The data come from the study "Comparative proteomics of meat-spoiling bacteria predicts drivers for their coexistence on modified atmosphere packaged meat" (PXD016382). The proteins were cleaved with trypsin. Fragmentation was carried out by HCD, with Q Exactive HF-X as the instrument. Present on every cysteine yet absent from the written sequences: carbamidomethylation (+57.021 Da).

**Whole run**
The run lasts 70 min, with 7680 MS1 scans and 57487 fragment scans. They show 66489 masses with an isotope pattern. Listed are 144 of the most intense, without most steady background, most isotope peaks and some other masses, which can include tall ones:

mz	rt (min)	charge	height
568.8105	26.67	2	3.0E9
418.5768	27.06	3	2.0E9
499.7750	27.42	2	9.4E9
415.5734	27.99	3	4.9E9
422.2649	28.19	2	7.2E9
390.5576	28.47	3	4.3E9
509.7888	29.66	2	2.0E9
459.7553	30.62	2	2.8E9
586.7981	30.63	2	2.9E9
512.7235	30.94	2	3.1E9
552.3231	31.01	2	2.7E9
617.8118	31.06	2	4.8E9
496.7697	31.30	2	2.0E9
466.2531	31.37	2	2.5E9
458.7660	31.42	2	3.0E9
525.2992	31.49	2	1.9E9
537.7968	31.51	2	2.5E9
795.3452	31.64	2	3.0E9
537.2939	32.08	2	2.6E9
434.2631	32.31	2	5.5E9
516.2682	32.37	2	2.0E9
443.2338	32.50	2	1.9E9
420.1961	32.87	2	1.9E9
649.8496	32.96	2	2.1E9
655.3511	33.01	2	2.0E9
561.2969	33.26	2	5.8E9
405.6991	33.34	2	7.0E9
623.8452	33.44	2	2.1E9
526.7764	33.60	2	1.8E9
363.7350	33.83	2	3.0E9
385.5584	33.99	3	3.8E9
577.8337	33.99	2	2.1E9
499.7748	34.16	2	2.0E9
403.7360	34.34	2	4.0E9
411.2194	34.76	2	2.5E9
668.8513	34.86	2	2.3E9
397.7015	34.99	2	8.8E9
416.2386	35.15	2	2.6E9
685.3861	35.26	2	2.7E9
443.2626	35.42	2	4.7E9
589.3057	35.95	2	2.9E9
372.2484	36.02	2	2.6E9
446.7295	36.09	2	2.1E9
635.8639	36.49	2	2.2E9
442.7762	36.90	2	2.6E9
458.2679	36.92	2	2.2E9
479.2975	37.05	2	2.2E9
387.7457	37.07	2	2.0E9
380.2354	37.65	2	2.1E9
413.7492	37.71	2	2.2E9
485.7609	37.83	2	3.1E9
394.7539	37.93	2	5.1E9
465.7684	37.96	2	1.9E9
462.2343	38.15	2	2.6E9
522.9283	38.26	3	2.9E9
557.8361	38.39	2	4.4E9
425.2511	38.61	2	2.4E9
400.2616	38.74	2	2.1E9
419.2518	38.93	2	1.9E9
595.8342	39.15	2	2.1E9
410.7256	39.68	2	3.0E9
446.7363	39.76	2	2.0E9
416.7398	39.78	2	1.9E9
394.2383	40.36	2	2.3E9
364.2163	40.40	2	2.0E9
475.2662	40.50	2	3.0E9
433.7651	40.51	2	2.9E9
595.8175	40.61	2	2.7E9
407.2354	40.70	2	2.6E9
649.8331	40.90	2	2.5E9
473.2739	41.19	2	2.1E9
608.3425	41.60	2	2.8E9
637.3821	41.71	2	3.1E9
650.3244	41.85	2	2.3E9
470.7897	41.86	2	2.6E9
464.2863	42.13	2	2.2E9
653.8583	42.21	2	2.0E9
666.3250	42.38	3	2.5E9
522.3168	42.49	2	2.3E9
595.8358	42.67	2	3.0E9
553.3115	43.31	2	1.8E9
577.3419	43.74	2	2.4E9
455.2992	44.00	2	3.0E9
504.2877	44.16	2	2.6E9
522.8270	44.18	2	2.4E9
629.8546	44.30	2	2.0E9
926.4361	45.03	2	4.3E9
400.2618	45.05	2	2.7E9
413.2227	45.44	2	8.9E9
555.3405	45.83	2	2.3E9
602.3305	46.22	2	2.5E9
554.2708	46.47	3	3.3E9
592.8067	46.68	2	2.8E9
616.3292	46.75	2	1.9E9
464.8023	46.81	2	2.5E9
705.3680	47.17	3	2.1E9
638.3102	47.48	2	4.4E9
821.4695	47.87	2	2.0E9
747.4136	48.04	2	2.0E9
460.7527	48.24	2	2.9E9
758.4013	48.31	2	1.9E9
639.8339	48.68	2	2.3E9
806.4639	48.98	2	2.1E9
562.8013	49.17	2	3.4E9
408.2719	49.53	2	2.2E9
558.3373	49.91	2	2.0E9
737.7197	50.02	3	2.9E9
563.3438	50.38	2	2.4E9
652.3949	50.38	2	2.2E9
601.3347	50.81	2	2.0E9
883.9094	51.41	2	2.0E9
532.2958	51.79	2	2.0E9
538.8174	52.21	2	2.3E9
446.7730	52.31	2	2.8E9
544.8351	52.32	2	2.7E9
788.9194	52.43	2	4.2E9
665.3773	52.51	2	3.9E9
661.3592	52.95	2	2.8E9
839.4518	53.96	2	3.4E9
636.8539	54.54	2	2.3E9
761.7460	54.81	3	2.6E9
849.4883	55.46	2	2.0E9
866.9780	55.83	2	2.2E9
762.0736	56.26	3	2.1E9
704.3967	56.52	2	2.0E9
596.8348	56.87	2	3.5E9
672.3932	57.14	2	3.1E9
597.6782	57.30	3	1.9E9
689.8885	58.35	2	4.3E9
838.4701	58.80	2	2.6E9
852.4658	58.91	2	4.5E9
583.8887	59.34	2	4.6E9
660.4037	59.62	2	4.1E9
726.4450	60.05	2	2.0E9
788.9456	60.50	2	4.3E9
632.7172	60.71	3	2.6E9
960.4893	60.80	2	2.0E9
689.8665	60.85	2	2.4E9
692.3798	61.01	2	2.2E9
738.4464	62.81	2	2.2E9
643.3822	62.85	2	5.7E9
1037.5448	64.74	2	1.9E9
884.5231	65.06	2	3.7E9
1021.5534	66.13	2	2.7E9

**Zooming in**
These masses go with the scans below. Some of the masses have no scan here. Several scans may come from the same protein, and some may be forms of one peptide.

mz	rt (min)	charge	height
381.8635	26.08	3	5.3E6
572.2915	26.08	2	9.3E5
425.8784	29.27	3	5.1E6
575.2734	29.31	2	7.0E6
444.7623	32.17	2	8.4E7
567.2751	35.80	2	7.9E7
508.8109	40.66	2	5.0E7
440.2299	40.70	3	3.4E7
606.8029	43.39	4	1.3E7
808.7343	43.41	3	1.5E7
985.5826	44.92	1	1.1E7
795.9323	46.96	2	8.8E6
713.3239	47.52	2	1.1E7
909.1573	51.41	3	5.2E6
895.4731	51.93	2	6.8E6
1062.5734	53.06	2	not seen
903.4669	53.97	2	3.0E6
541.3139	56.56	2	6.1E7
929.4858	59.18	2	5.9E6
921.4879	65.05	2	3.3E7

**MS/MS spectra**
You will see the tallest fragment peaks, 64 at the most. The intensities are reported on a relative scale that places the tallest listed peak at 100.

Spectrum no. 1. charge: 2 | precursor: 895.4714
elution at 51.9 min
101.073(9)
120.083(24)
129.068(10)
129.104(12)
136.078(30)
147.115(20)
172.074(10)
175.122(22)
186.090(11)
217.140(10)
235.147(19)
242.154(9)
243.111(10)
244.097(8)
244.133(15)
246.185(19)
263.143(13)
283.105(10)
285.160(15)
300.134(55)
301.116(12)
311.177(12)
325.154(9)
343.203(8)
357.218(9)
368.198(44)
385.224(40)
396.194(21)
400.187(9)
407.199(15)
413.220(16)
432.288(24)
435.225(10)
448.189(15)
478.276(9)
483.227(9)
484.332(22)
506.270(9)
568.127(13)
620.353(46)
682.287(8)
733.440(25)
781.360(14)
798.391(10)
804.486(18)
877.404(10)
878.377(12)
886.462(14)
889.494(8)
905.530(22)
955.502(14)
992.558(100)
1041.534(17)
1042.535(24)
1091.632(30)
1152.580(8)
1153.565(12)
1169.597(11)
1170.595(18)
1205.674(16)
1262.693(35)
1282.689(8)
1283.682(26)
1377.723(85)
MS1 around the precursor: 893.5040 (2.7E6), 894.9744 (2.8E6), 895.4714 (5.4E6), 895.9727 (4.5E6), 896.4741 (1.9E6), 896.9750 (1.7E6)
Assigned peaks: 147.115 (y1) | 246.185 (y2) | 432.288 (y4) | 620.353 (y6) | 733.440 (y7) | 905.530 (y9) | 992.558 (y10) | 1091.632 (y11) | 1205.674 (y12) | 1262.693 (y13) | 1377.723 (y14) | 129.068 (b2) | 243.111 (b3) | 300.134 (b4) | 413.220 (b5) | 798.391 (b9) | 1170.595 (b13) | 129.104 (y1-H2O) | 283.105 (b4-NH3) | 396.194 (b5-NH3) | 682.287 (b8-NH3) | 781.360 (b9-NH3) | 1152.580 (b13-H2O) | 1153.565 (b13-NH3) | 101.073 (a2) | 385.224 (a5) | 886.462 (precursor-H2O^2+) | 172.074 (internal-NG) | 186.090 (internal-AN) | 242.154 (internal-ALG) | 285.160 (internal-NGI) | 343.203 (internal-TALG) | 400.187 (internal-NGID)
What it could be:
1. GANGIDGNVSTALGMSVVK (confidence 0.99)
Probable second peptide in the scan: VYSGVLQSGSYVLNSSK, 2+, precursor 894.48. Ions: 263.143 (b2) | 407.199 (b4) | 435.225 (y4) | 506.270 (b5) | 1041.534 (y10) | 1169.597 (y11) | 1282.689 (y12)

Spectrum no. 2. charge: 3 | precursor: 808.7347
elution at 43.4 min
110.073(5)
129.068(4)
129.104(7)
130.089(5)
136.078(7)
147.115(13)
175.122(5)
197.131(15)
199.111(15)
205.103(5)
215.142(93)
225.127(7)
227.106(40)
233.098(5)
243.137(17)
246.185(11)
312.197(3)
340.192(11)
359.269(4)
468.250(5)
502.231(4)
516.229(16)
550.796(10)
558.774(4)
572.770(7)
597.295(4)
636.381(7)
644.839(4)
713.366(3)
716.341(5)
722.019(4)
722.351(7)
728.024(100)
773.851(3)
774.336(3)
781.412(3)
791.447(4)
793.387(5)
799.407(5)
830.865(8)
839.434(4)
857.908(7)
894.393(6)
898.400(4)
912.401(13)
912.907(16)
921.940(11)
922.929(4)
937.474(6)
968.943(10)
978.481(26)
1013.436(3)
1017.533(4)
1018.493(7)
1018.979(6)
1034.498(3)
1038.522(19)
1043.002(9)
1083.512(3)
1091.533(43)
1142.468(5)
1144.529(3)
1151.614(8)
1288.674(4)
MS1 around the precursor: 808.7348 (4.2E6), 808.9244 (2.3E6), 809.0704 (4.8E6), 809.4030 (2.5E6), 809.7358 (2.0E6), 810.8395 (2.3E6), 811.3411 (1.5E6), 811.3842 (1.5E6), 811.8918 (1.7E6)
Assigned peaks: 147.115 (y1) | 246.185 (y2) | 359.269 (y3) | 636.381 (y5) | 937.474 (y8) | 1038.522 (y9) | 1151.614 (y10) | 1288.674 (y11) | 644.839 (y11^2+) | 713.366 (y12^2+) | 793.387 (y13^2+) | 857.908 (y14^2+) | 921.940 (y15^2+) | 978.481 (y16^2+) | 1043.002 (y17^2+) | 1091.533 (y18^2+) | 728.024 (y18^3+) | 243.137 (b2) | 340.192 (b3) | 839.434 (b7) | 129.104 (y1-H2O) | 130.089 (y1-NH3) | 1034.498 (y17-NH3^2+) | 225.127 (b2-H2O) | 215.142 (a2) | 312.197 (a3) | 199.111 (internal-PE-CO) | 227.106 (internal-PE) | 468.250 (internal-PEIQ) | 597.295 (internal-PEIQE) | 110.073 (imm H) | 136.078 (imm Y)
What it could be:
1. EIPEIQECHHITGEDNYLVK (confidence 0.99)

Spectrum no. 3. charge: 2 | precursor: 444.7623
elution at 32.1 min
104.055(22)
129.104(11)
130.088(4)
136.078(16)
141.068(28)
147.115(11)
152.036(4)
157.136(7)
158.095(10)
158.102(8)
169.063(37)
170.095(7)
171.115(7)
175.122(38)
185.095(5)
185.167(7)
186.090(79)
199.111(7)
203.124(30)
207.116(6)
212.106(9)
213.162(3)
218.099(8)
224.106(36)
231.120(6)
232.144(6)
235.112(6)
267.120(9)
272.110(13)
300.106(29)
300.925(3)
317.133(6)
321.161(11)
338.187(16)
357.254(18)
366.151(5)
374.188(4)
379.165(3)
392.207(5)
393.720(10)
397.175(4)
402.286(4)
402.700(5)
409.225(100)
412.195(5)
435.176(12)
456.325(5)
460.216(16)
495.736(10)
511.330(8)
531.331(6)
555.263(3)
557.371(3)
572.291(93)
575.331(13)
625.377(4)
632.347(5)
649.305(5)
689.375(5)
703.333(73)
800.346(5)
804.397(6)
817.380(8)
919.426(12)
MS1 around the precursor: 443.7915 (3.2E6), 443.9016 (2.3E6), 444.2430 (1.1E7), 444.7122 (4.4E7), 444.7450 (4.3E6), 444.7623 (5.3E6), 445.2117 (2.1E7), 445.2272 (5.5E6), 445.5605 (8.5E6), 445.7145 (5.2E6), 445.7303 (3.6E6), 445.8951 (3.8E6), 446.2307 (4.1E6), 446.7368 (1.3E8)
Assigned peaks: 147.115 (y1) | 357.254 (y3) | 456.325 (y4) | 557.371 (y5) | 130.088 (y1-NH3)
What it could be:
1. ETTTVPLK (confidence 0.55)

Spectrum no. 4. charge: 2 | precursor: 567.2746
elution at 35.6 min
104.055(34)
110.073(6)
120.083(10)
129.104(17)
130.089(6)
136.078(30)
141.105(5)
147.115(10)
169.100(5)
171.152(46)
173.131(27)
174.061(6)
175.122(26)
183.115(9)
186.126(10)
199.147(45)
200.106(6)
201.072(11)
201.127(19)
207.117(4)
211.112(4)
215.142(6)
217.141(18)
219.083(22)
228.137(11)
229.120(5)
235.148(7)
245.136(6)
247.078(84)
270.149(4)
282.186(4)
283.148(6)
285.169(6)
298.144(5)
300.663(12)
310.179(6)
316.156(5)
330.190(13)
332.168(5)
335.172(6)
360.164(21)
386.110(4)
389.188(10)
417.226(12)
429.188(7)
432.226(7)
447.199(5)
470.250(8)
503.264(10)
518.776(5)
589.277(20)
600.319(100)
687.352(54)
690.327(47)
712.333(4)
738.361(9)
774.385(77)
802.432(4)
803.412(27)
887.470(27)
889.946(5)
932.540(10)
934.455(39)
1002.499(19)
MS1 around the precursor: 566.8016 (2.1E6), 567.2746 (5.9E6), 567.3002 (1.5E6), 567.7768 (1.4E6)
Assigned peaks: 175.122 (y1) | 432.226 (y4) | 503.264 (y5) | 600.319 (y6) | 300.663 (y6^2+) | 687.352 (y7) | 774.385 (y8) | 887.470 (y9) | 1002.499 (y10) | 247.078 (b2) | 360.164 (b3) | 447.199 (b4) | 335.172 (y7-H2O^2+) | 429.188 (b4-H2O) | 219.083 (a2) | 332.168 (a3) | 141.105 (internal-PA-CO) | 169.100 (internal-PA) | 173.131 (internal-LS-CO) | 183.115 (internal-LS-H2O) | 201.127 (internal-LS) | 229.120 (internal-DL) | 298.144 (internal-DLS-H2O) | 316.156 (internal-DLS) | 104.055 (imm M)
What it could be:
1. MDLSSPAAADR (confidence 0.99)
Probable second peptide in the scan: VVMLTGDNQR, 2+, precursor 566.80. Ions: 199.147 (b2) | 330.190 (b3) | 417.226 (y3) | 589.277 (y5) | 690.327 (y6) | 803.412 (y7) | 934.455 (y8)

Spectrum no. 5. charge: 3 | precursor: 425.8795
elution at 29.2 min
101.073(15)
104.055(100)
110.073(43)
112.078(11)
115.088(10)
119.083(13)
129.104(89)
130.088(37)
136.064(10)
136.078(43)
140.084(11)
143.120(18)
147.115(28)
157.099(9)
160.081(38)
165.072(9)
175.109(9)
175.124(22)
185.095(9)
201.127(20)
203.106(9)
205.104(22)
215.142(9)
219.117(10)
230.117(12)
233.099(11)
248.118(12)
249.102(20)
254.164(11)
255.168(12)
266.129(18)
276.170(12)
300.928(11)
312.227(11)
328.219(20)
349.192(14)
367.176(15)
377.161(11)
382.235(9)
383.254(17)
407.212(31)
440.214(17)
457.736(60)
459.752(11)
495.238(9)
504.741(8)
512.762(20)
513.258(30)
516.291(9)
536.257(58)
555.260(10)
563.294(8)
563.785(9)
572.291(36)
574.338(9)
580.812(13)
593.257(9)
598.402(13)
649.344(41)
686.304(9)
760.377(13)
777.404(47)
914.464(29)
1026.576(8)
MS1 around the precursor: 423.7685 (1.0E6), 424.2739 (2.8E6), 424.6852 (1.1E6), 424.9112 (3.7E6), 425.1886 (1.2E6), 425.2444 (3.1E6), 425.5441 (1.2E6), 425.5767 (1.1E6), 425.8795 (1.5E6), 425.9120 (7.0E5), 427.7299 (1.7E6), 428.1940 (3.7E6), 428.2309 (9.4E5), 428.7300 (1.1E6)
Assigned peaks: 175.124 (y1) | 276.170 (y2) | 407.212 (y3) | 536.257 (y4) | 649.344 (y5) | 777.404 (y6) | 914.464 (y7) | 457.736 (y7^2+) | 572.291 (y9^2+) | 233.099 (b2) | 760.377 (y6-NH3) | 512.762 (y8-H2O^2+) | 513.258 (y8-NH3^2+) | 205.104 (a2) | 367.176 (internal-TQH) | 495.238 (internal-TQHQ) | 101.073 (imm Q) | 104.055 (imm M) | 110.073 (imm H)
What it could be:
1. MTQHQIEMTR with an M+1 precursor (confidence 0.99)

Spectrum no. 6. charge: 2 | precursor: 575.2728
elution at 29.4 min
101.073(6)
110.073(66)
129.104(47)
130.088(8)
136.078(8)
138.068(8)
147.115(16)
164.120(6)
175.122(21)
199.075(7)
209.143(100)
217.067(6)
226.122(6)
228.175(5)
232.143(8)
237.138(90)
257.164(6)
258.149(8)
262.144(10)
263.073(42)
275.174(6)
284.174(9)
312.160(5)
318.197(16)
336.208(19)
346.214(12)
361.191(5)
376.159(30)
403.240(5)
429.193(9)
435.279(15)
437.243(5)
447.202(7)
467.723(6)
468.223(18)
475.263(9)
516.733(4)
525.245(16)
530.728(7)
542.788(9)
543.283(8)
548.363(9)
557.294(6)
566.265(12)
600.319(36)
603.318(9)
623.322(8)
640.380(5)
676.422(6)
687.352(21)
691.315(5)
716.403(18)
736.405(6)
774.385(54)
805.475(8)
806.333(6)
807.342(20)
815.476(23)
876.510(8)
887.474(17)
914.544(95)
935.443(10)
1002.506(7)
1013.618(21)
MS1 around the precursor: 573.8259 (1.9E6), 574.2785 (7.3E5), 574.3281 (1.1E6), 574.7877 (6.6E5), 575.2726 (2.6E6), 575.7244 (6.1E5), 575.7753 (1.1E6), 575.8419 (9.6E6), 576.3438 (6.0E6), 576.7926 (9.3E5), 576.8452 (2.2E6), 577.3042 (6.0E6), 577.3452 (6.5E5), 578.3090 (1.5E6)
Against scan 4, this peptide measures about 16.00 Da heavier. The peaks in common include that scan's y1, y6, y7, y8, y9 and y10. Moved by the same mass: scan 4's b2 to 263.073, b3 to 376.159.
Assigned peaks: 175.122 (y1) | 361.191 (y3) | 600.319 (y6) | 687.352 (y7) | 774.385 (y8) | 887.474 (y9) | 1002.506 (y10) | 263.073 (b2) | 376.159 (b3) | 199.075 (b2-CH4SO) | 312.160 (b3-CH4SO) | 566.265 (precursor-H2O^2+)
What it could be:
1. M[Oxidation]DLSSPAAADR (confidence 0.99)

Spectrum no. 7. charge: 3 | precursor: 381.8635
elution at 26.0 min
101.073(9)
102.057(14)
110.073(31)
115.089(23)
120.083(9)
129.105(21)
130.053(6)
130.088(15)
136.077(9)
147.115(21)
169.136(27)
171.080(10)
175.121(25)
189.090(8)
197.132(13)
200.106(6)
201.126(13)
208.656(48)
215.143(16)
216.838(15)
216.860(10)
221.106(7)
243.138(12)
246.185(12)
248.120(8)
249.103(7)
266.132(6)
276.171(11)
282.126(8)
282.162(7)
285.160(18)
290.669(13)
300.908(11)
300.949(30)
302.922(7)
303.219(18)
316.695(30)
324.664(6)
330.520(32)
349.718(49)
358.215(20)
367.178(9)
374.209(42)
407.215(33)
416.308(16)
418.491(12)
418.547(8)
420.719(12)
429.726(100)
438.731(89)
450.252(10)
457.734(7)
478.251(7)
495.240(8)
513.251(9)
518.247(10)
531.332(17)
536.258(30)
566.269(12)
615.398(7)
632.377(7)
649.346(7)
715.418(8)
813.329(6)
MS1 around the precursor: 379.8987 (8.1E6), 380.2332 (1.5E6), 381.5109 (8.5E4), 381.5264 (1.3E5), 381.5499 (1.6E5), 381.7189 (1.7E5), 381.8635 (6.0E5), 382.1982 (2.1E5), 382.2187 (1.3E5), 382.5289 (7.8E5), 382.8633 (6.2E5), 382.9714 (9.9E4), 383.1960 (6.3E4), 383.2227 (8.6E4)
Assigned peaks: 175.121 (y1) | 276.171 (y2) | 407.215 (y3) | 536.258 (y4) | 649.346 (y5) | 457.734 (y7^2+) | 367.178 (b3) | 495.240 (b4) | 248.120 (b4^2+) | 518.247 (y4-H2O) | 513.251 (y8-NH3^2+) | 101.073 (imm Q) | 102.057 (imm E) | 110.073 (imm H)
What it could be:
1. TQHQIEMTR (confidence 0.99)

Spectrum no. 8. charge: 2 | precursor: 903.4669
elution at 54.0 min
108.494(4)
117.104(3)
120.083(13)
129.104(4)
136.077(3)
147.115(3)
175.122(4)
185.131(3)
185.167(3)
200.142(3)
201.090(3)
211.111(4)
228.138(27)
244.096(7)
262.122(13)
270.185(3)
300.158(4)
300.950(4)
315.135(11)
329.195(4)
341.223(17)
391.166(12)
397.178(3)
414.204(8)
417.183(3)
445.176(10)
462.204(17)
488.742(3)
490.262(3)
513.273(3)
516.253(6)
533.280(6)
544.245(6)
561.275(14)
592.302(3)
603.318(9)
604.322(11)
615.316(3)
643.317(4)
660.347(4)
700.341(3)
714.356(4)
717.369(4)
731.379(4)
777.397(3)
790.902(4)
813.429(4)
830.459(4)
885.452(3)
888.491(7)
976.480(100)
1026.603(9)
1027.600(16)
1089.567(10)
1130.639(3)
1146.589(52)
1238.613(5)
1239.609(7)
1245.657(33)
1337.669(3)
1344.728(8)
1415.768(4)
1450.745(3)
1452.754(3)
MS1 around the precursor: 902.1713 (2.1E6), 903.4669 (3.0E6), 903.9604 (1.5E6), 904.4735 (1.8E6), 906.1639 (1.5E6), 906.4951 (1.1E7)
Assigned peaks: 175.122 (y1) | 329.195 (y3) | 976.480 (y9) | 488.742 (y9^2+) | 1089.567 (y10) | 1146.589 (y11) | 1245.657 (y12) | 1344.728 (y13) | 1415.768 (y14) | 262.122 (b2) | 391.166 (b3) | 462.204 (b4) | 561.275 (b5) | 660.347 (b6) | 717.369 (b7) | 830.459 (b8) | 445.176 (b4-NH3) | 544.245 (b5-NH3) | 643.317 (b6-NH3) | 700.341 (b7-NH3) | 813.429 (b8-NH3) | 533.280 (a5) | 201.090 (internal-EA) | 244.096 (internal-NE) | 270.185 (internal-AVV) | 300.158 (internal-EAV) | 315.135 (internal-NEA) | 414.204 (internal-NEAV) | 120.083 (imm F) | 136.077 (imm Y)
What it could be:
1. FNEAVVGLPGGCYLGPR (confidence 0.98)

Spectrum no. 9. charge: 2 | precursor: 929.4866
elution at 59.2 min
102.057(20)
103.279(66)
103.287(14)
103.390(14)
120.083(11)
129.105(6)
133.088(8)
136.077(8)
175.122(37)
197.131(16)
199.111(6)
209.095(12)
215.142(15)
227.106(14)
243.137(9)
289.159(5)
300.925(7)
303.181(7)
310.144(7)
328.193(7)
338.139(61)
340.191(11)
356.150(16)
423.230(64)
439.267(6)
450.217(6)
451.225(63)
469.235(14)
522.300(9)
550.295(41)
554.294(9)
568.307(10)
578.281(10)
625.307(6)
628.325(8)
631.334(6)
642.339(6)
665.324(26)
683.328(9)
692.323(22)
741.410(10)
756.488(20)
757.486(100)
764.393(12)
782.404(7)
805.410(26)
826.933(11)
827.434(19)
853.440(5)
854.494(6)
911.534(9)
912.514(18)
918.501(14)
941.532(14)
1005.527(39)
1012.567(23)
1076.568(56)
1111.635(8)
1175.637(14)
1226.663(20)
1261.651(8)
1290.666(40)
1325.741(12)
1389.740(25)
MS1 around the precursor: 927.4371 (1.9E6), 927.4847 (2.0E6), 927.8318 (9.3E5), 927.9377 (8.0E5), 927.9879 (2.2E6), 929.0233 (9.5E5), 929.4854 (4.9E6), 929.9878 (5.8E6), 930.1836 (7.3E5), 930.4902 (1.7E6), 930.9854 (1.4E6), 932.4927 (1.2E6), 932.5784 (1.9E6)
Assigned peaks: 175.122 (y1) | 303.181 (y3) | 450.217 (y4) | 578.281 (y5) | 692.323 (y6) | 805.410 (y7) | 918.501 (y8) | 1005.527 (y9) | 1076.568 (y10) | 1175.637 (y11) | 1290.666 (y12) | 1389.740 (y13) | 227.106 (b2) | 356.150 (b3) | 469.235 (b4) | 568.307 (b5) | 683.328 (b6) | 782.404 (b7) | 853.440 (b8) | 628.325 (y6-CH4SO) | 741.410 (y7-CH4SO) | 854.494 (y8-CH4SO) | 941.532 (y9-CH4SO) | 1012.567 (y10-CH4SO) | 1111.635 (y11-CH4SO) | 1226.663 (y12-CH4SO) | 1325.741 (y13-CH4SO) | 209.095 (b2-H2O) | 338.139 (b3-H2O) | 451.225 (b4-H2O) | 550.295 (b5-H2O) | 665.324 (b6-H2O) | 764.393 (b7-H2O) | 102.057 (a1) | 199.111 (a2) | 215.142 (internal-EI-CO) | 243.137 (internal-EI) | 328.193 (internal-IVD) | 340.191 (internal-PEI) | 554.294 (internal-PEIVD)
What it could be:
1. EPEIVDVASLLNQM[Oxidation]GAR (confidence 0.99)

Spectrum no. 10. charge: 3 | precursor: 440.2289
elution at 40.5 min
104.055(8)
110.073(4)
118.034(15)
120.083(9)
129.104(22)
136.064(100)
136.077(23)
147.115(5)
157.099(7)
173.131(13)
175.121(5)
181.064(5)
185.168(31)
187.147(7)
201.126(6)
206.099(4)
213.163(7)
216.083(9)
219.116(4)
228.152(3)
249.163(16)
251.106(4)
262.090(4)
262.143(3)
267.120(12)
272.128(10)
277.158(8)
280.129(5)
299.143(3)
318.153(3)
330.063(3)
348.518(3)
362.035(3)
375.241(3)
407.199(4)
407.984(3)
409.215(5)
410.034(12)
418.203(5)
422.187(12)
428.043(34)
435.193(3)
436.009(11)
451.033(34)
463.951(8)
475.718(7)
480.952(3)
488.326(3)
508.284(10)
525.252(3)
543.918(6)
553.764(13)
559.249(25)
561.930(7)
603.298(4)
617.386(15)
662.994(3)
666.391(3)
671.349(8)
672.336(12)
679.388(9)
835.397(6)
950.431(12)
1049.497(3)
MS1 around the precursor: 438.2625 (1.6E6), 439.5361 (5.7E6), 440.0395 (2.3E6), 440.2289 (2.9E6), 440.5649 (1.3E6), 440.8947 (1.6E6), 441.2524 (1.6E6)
Assigned peaks: 175.121 (y1) | 422.187 (y3) | 559.249 (y4) | 280.129 (y4^2+) | 672.336 (y5) | 835.397 (y6) | 418.203 (y6^2+) | 950.431 (y7) | 475.718 (y7^2+) | 1049.497 (y8) | 525.252 (y8^2+) | 553.764 (y9^2+) | 603.298 (y10^2+) | 213.163 (b2) | 185.168 (a2) | 272.128 (internal-GVD) | 435.193 (internal-GVDY) | 110.073 (imm H) | 136.077 (imm Y)
What it could be:
1. IVGVDYLHSCR (confidence 0.99)

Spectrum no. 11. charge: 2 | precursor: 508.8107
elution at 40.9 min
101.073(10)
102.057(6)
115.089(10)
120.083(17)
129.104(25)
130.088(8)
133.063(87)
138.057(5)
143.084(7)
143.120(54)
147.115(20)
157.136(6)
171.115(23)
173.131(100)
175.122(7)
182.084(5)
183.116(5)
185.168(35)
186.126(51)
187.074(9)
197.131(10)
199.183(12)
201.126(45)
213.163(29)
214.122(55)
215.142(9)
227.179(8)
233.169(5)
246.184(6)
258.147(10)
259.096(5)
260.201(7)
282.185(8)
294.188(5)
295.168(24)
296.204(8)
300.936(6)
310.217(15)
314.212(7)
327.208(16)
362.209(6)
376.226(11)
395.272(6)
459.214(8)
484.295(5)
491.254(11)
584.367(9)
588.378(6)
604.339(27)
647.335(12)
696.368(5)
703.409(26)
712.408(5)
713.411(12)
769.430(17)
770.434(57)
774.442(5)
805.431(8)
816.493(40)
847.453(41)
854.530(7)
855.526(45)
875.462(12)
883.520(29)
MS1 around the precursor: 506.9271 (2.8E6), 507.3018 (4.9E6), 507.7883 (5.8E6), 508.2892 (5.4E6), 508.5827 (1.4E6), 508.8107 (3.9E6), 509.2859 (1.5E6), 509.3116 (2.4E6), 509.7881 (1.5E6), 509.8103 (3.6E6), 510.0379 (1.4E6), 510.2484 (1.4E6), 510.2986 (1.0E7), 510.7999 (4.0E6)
Assigned peaks: 147.115 (y1) | 376.226 (y3) | 491.254 (y4) | 604.339 (y5) | 703.409 (y6) | 816.493 (y7) | 201.126 (b2) | 314.212 (b3) | 129.104 (y1-H2O) | 130.088 (y1-NH3) | 258.147 (y2-NH3) | 183.116 (b2-H2O) | 296.204 (b3-H2O) | 395.272 (b4-H2O) | 173.131 (a2) | 101.073 (imm Q)
What it could be:
1. TVIVLDTQK (confidence 0.99)

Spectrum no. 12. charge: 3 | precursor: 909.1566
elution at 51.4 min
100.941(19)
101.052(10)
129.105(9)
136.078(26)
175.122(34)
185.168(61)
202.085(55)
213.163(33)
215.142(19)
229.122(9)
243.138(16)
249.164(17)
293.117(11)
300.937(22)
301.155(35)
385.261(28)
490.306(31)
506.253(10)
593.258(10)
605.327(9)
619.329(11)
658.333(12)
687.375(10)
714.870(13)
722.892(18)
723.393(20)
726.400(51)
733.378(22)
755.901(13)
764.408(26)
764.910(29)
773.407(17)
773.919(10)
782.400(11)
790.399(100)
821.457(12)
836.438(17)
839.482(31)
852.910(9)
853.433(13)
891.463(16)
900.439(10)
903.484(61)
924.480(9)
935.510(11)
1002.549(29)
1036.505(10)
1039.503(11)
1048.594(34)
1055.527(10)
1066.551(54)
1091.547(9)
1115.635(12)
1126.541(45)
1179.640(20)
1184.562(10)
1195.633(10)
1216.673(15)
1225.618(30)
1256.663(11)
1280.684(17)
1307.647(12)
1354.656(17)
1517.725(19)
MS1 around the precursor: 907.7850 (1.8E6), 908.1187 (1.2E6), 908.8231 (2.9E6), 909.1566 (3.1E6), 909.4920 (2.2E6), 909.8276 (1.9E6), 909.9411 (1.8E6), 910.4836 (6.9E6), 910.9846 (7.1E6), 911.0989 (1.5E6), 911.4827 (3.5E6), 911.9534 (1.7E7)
Assigned peaks: 175.122 (y1) | 385.261 (y3) | 619.329 (y5) | 733.378 (y6) | 790.399 (y7) | 903.484 (y8) | 1066.551 (y9) | 1179.640 (y10) | 1280.684 (y11) | 1256.663 (y22^2+) | 213.163 (b2) | 935.510 (b8) | 1048.594 (b9) | 687.375 (b12^2+) | 722.892 (b13^2+) | 726.400 (y7-CH4SO) | 839.482 (y8-CH4SO) | 1002.549 (y9-CH4SO) | 1115.635 (y10-CH4SO) | 764.408 (b14-H2O^2+) | 185.168 (a2) | 202.085 (internal-NS) | 215.142 (internal-TL) | 243.138 (internal-EL) | 136.078 (imm Y) | 723.393 (b13^2+ 13C) | 764.910 (b14-H2O^2+ 13C)
What it could be:
1. VISELQQHLPNNATLYIGNSM[Oxidation]PIR with an M+1 precursor (confidence 0.99)

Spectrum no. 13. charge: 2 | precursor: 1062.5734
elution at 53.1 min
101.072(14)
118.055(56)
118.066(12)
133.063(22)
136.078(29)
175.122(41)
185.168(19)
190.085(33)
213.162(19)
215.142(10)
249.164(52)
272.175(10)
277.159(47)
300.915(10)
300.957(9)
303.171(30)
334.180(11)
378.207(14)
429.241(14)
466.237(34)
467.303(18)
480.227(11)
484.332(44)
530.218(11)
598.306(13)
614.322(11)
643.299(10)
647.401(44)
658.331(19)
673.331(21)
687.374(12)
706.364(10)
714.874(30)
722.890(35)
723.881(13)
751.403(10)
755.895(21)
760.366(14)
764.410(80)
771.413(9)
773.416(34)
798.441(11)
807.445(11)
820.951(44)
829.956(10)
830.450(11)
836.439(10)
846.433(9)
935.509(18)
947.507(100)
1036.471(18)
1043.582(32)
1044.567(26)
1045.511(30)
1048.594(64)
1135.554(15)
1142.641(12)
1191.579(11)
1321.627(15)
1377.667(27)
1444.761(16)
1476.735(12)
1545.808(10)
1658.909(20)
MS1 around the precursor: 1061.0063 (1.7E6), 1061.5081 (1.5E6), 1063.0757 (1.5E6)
Assigned peaks: 133.063 (y1) | 190.085 (y2) | 303.171 (y3) | 466.237 (y4) | 751.403 (y7) | 213.162 (b2) | 429.241 (b4) | 798.441 (b7) | 935.509 (b8) | 1048.594 (b9) | 687.374 (b12^2+) | 1444.761 (b13) | 722.890 (b13^2+) | 1545.808 (b14) | 773.416 (b14^2+) | 1658.909 (b15) | 829.956 (b15^2+) | 764.410 (b14-H2O^2+) | 820.951 (b15-H2O^2+) | 185.168 (a2) | 334.180 (internal-YIG) | 378.207 (internal-TLY) | 101.072 (imm Q) | 136.078 (imm Y)
What it could be:
1. VISELQQHLPNNATLYIGN (confidence 0.99)

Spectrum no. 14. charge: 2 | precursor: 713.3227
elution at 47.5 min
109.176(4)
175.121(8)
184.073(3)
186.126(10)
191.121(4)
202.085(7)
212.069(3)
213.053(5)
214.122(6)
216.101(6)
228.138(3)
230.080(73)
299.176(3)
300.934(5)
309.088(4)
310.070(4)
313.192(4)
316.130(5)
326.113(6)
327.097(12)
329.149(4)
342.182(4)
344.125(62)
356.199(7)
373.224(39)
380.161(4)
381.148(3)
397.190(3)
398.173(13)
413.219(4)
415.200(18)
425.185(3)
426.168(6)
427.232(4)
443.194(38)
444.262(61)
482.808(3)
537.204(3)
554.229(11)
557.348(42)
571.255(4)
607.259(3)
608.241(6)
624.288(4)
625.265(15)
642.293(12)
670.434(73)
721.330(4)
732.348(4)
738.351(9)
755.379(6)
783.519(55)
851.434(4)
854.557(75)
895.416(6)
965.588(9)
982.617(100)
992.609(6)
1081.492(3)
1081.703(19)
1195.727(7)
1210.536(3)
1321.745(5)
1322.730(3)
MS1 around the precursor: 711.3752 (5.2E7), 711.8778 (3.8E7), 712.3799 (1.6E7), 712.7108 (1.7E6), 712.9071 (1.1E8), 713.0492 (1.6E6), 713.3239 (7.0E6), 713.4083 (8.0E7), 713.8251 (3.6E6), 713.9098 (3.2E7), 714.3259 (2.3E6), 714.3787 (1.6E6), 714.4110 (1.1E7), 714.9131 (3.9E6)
Assigned peaks: 175.121 (y1) | 732.348 (y5) | 895.416 (y6) | 1081.492 (y7) | 1210.536 (y8) | 216.101 (b2)
What it could be:
1. NTEWYDQWQR (confidence 0.90)
Probable second peptide in the scan: NDNVQAIIIAPTR, 2+, precursor 712.91. Ions: 230.080 (b2) | 344.125 (b3) | 373.224 (y3) | 443.194 (b4) | 444.262 (y4) | 557.348 (y5) | 571.255 (b5) | 642.293 (b6) | 670.434 (y6) | 755.379 (b7) | 783.519 (y7) | 854.557 (y8) | 982.617 (y9) | 1195.727 (y11)

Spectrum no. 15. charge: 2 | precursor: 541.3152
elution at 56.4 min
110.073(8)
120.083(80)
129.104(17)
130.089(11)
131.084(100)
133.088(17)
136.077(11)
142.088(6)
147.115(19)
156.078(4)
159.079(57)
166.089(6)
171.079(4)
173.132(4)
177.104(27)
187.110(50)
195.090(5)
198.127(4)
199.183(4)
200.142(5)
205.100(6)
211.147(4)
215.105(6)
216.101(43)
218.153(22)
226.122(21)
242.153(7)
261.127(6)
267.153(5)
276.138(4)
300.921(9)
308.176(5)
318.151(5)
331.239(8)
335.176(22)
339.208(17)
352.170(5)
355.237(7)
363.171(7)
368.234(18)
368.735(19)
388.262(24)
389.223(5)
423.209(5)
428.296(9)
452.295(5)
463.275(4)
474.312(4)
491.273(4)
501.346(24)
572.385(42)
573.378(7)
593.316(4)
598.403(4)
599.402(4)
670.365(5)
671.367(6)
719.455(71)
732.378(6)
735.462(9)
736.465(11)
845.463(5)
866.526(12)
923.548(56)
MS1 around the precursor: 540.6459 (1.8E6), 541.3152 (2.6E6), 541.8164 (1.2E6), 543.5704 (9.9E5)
Assigned peaks: 147.115 (y1) | 218.153 (y2) | 331.239 (y3) | 388.262 (y4) | 501.346 (y5) | 572.385 (y6) | 719.455 (y7) | 866.526 (y8) | 923.548 (y9) | 159.079 (b2) | 216.101 (b3) | 363.171 (b4) | 129.104 (y1-H2O) | 130.089 (y1-NH3) | 200.142 (y2-H2O) | 131.084 (a2) | 335.176 (a4) | 177.104 (internal-GF-CO) | 205.100 (internal-GF) | 242.153 (internal-ALG) | 276.138 (internal-AGF) | 352.170 (internal-GFF) | 355.237 (internal-ALGL) | 389.223 (internal-FALG) | 423.209 (internal-AGFF) | 120.083 (imm F)
What it could be:
1. SAGFFALGLAK (confidence 0.95)

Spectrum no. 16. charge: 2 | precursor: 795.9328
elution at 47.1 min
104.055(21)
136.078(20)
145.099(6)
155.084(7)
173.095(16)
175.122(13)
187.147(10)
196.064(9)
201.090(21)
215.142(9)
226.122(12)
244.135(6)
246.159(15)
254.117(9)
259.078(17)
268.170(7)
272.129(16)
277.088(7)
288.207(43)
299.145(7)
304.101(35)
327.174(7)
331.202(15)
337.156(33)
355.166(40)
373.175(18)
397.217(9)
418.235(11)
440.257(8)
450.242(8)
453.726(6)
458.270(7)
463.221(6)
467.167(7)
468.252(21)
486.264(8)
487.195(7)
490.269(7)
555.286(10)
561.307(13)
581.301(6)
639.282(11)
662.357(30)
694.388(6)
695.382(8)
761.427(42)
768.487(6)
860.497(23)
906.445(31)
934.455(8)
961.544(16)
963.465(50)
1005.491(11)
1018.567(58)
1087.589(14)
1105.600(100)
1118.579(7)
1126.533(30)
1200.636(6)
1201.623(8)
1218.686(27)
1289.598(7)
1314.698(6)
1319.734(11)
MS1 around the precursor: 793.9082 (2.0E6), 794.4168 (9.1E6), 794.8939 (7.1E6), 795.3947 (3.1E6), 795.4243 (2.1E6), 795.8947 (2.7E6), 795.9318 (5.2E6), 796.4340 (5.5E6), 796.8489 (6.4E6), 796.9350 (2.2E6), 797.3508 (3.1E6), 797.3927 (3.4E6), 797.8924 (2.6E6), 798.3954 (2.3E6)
Assigned peaks: 175.122 (y1) | 288.207 (y2) | 490.269 (y4) | 561.307 (y5) | 662.357 (y6) | 761.427 (y7) | 860.497 (y8) | 961.544 (y9) | 1018.567 (y10) | 1105.600 (y11) | 1218.686 (y12) | 1319.734 (y13) | 201.090 (b2) | 272.129 (b3) | 373.175 (b4) | 486.264 (b5) | 1087.589 (y11-H2O) | 254.117 (b3-H2O) | 355.166 (b4-H2O) | 468.252 (b5-H2O) | 555.286 (b6-H2O) | 173.095 (a2) | 244.135 (a3) | 458.270 (a5) | 187.147 (internal-TL-CO) | 215.142 (internal-TL)
What it could be:
1. EAATLSGTVVTASDLR (confidence 0.99)
Probable second peptide in the scan: DGMYYGPGIYDDAR, 2+, precursor 796.85. Ions: 246.159 (y2) | 304.101 (b3) | 467.167 (b4) | 639.282 (y5) | 906.445 (y8) | 963.465 (y9) | 1126.533 (y10) | 1289.598 (y11)

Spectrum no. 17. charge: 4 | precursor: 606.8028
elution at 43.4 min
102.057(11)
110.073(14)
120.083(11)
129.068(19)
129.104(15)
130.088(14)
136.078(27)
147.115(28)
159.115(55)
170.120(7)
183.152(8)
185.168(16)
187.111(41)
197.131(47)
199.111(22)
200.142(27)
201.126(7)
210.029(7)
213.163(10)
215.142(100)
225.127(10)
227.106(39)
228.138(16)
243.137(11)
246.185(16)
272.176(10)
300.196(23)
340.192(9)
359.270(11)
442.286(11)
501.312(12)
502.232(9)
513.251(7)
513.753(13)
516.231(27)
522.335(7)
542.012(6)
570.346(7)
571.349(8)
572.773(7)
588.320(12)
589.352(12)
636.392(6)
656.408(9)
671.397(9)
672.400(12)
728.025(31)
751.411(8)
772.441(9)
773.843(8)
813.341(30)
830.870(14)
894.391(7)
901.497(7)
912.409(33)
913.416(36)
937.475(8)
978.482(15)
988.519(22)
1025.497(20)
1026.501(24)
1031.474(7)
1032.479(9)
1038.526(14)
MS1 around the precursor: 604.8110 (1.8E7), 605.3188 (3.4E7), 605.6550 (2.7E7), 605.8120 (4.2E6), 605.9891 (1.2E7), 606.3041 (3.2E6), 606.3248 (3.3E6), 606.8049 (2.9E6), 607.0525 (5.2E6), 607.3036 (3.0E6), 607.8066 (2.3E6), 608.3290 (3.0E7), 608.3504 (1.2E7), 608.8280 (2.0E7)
The same neutral mass as scan 2, in a different charge state and at about the same time. Recurring here: that scan's b3, y1, y2, y3, y8, y9, y16^2+ and y18^3+.
Assigned peaks: 147.115 (y1) | 246.185 (y2) | 359.270 (y3) | 522.335 (y4) | 751.411 (y6) | 937.475 (y8) | 1038.526 (y9) | 978.482 (y16^2+) | 728.025 (y18^3+) | 243.137 (b2) | 340.192 (b3) | 129.104 (y1-H2O) | 130.088 (y1-NH3) | 225.127 (b2-H2O) | 102.057 (a1) | 215.142 (a2) | 110.073 (imm H) | 136.078 (imm Y)
What it could be:
1. EIPEIQECHHITGEDNYLVK (confidence 0.99)

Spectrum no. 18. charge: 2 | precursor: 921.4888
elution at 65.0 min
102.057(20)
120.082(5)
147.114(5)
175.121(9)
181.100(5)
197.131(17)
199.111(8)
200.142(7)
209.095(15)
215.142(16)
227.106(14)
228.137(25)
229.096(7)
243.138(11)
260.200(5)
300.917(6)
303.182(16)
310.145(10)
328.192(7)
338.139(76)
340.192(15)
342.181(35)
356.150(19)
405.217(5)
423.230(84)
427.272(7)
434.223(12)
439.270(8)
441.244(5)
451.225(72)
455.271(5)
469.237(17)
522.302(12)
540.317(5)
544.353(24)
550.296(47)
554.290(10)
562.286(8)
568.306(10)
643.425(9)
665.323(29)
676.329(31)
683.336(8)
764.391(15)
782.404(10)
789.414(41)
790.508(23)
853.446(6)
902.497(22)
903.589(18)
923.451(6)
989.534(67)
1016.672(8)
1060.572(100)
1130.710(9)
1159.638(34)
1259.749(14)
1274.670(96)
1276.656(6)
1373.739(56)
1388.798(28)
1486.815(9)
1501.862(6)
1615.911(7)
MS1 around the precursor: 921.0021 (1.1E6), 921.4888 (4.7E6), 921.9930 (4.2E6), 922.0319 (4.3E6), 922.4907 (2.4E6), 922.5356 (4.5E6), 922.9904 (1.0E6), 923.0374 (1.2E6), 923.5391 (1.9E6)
Relative to scan 9, the neutral mass is about 16.00 Da lighter. The peaks in common include that scan's b3, b4, b5, b6, b7, b8, y1 and y3. Moved by the same mass: that scan's y4 to 434.223, y5 to 562.286, y6 to 676.329, y7 to 789.414, y8 to 902.497.
Assigned peaks: 175.121 (y1) | 303.182 (y3) | 434.223 (y4) | 562.286 (y5) | 676.329 (y6) | 789.414 (y7) | 902.497 (y8) | 989.534 (y9) | 1060.572 (y10) | 1159.638 (y11) | 1274.670 (y12) | 1373.739 (y13) | 1486.815 (y14) | 227.106 (b2) | 356.150 (b3) | 469.237 (b4) | 568.306 (b5) | 683.336 (b6) | 782.404 (b7) | 853.446 (b8) | 209.095 (b2-H2O) | 338.139 (b3-H2O) | 451.225 (b4-H2O) | 550.296 (b5-H2O) | 665.323 (b6-H2O) | 764.391 (b7-H2O) | 102.057 (a1) | 199.111 (a2) | 441.244 (a4) | 215.142 (internal-EI-CO) | 243.138 (internal-EI) | 328.192 (internal-IVD) | 340.192 (internal-PEI) | 554.290 (internal-PEIVD)
What it could be:
1. EPEIVDVASLLNQMGAR (confidence 0.99)
Probable second peptide in the scan: INNIEENLIFVGQVLK, 2+, precursor 922.04. Ions: 147.114 (y1) | 228.137 (b2) | 260.200 (y2) | 342.181 (b3) | 455.271 (b4) | 544.353 (y5) | 643.425 (y6) | 1016.672 (y9) | 1130.710 (y10) | 1259.749 (y11) | 1388.798 (y12)

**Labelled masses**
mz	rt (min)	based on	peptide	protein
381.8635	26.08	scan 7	TQHQIEMTR	menD
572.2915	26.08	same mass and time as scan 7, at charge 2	TQHQIEMTR	menD
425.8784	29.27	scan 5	MTQHQIEMTR with an M+1 precursor	menD
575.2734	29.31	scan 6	M[Oxidation]DLSSPAAADR	Putative transcriptional regulator, AsnC/Lrp family (A0A2X0PY00)
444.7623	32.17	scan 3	ETTTVPLK (uncertain)	Putative transcriptional regulator, AsnC/Lrp family (A0A2X0PY00), if the peptide is right
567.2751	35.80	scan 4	MDLSSPAAADR	Putative transcriptional regulator, AsnC/Lrp family (A0A2X0PY00)
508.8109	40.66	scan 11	TVIVLDTQK	Putative transcriptional regulator, AsnC/Lrp family (A0A2X0PY00)
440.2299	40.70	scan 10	IVGVDYLHSCR	murAB
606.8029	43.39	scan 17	EIPEIQECHHITGEDNYLVK	Putative transcriptional regulator, AsnC/Lrp family (A0A2X0PY00)
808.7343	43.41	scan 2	EIPEIQECHHITGEDNYLVK	Putative transcriptional regulator, AsnC/Lrp family (A0A2X0PY00)
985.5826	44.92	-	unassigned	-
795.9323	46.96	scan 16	EAATLSGTVVTASDLR	murAB
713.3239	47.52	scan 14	NTEWYDQWQR	menD
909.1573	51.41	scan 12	VISELQQHLPNNATLYIGNSM[Oxidation]PIR with an M+1 precursor	menD
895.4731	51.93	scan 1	GANGIDGNVSTALGMSVVK	menD
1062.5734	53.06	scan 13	VISELQQHLPNNATLYIGN	menD
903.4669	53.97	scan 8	FNEAVVGLPGGCYLGPR	murAB
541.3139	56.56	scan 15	SAGFFALGLAK	menD
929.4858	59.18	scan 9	EPEIVDVASLLNQM[Oxidation]GAR	murAB
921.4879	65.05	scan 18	EPEIVDVASLLNQMGAR	murAB

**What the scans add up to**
- Scans 1, 5, 7, 12, 13, 14 and 15: 7 peptides of 2-succinyl-5-enolpyruvyl-6-hydroxy-3-cyclohexene-1-carboxylate synthase (menD, A0A1D2LSD9). These scans cover residues 1-10, 58-68, 356-365, 389-412 and 432-450 of its 581 residues.
- Scans 2, 4, 6, 11 and 17: 3 peptides of Putative transcriptional regulator, AsnC/Lrp family (BTBSAS_80006, A0A2X0PY00). These scans cover residues 29-39, 88-107 and 135-143 of its 155 residues. Scan 3 may belong here too.
- Scans 8, 9, 10, 16 and 18: 4 peptides of UDP-N-acetylglucosamine 1-carboxyvinyltransferase (murAB, A0A1D2LBL5). These scans cover residues 108-124, 191-207, 218-228 and 359-374 of its 422 residues.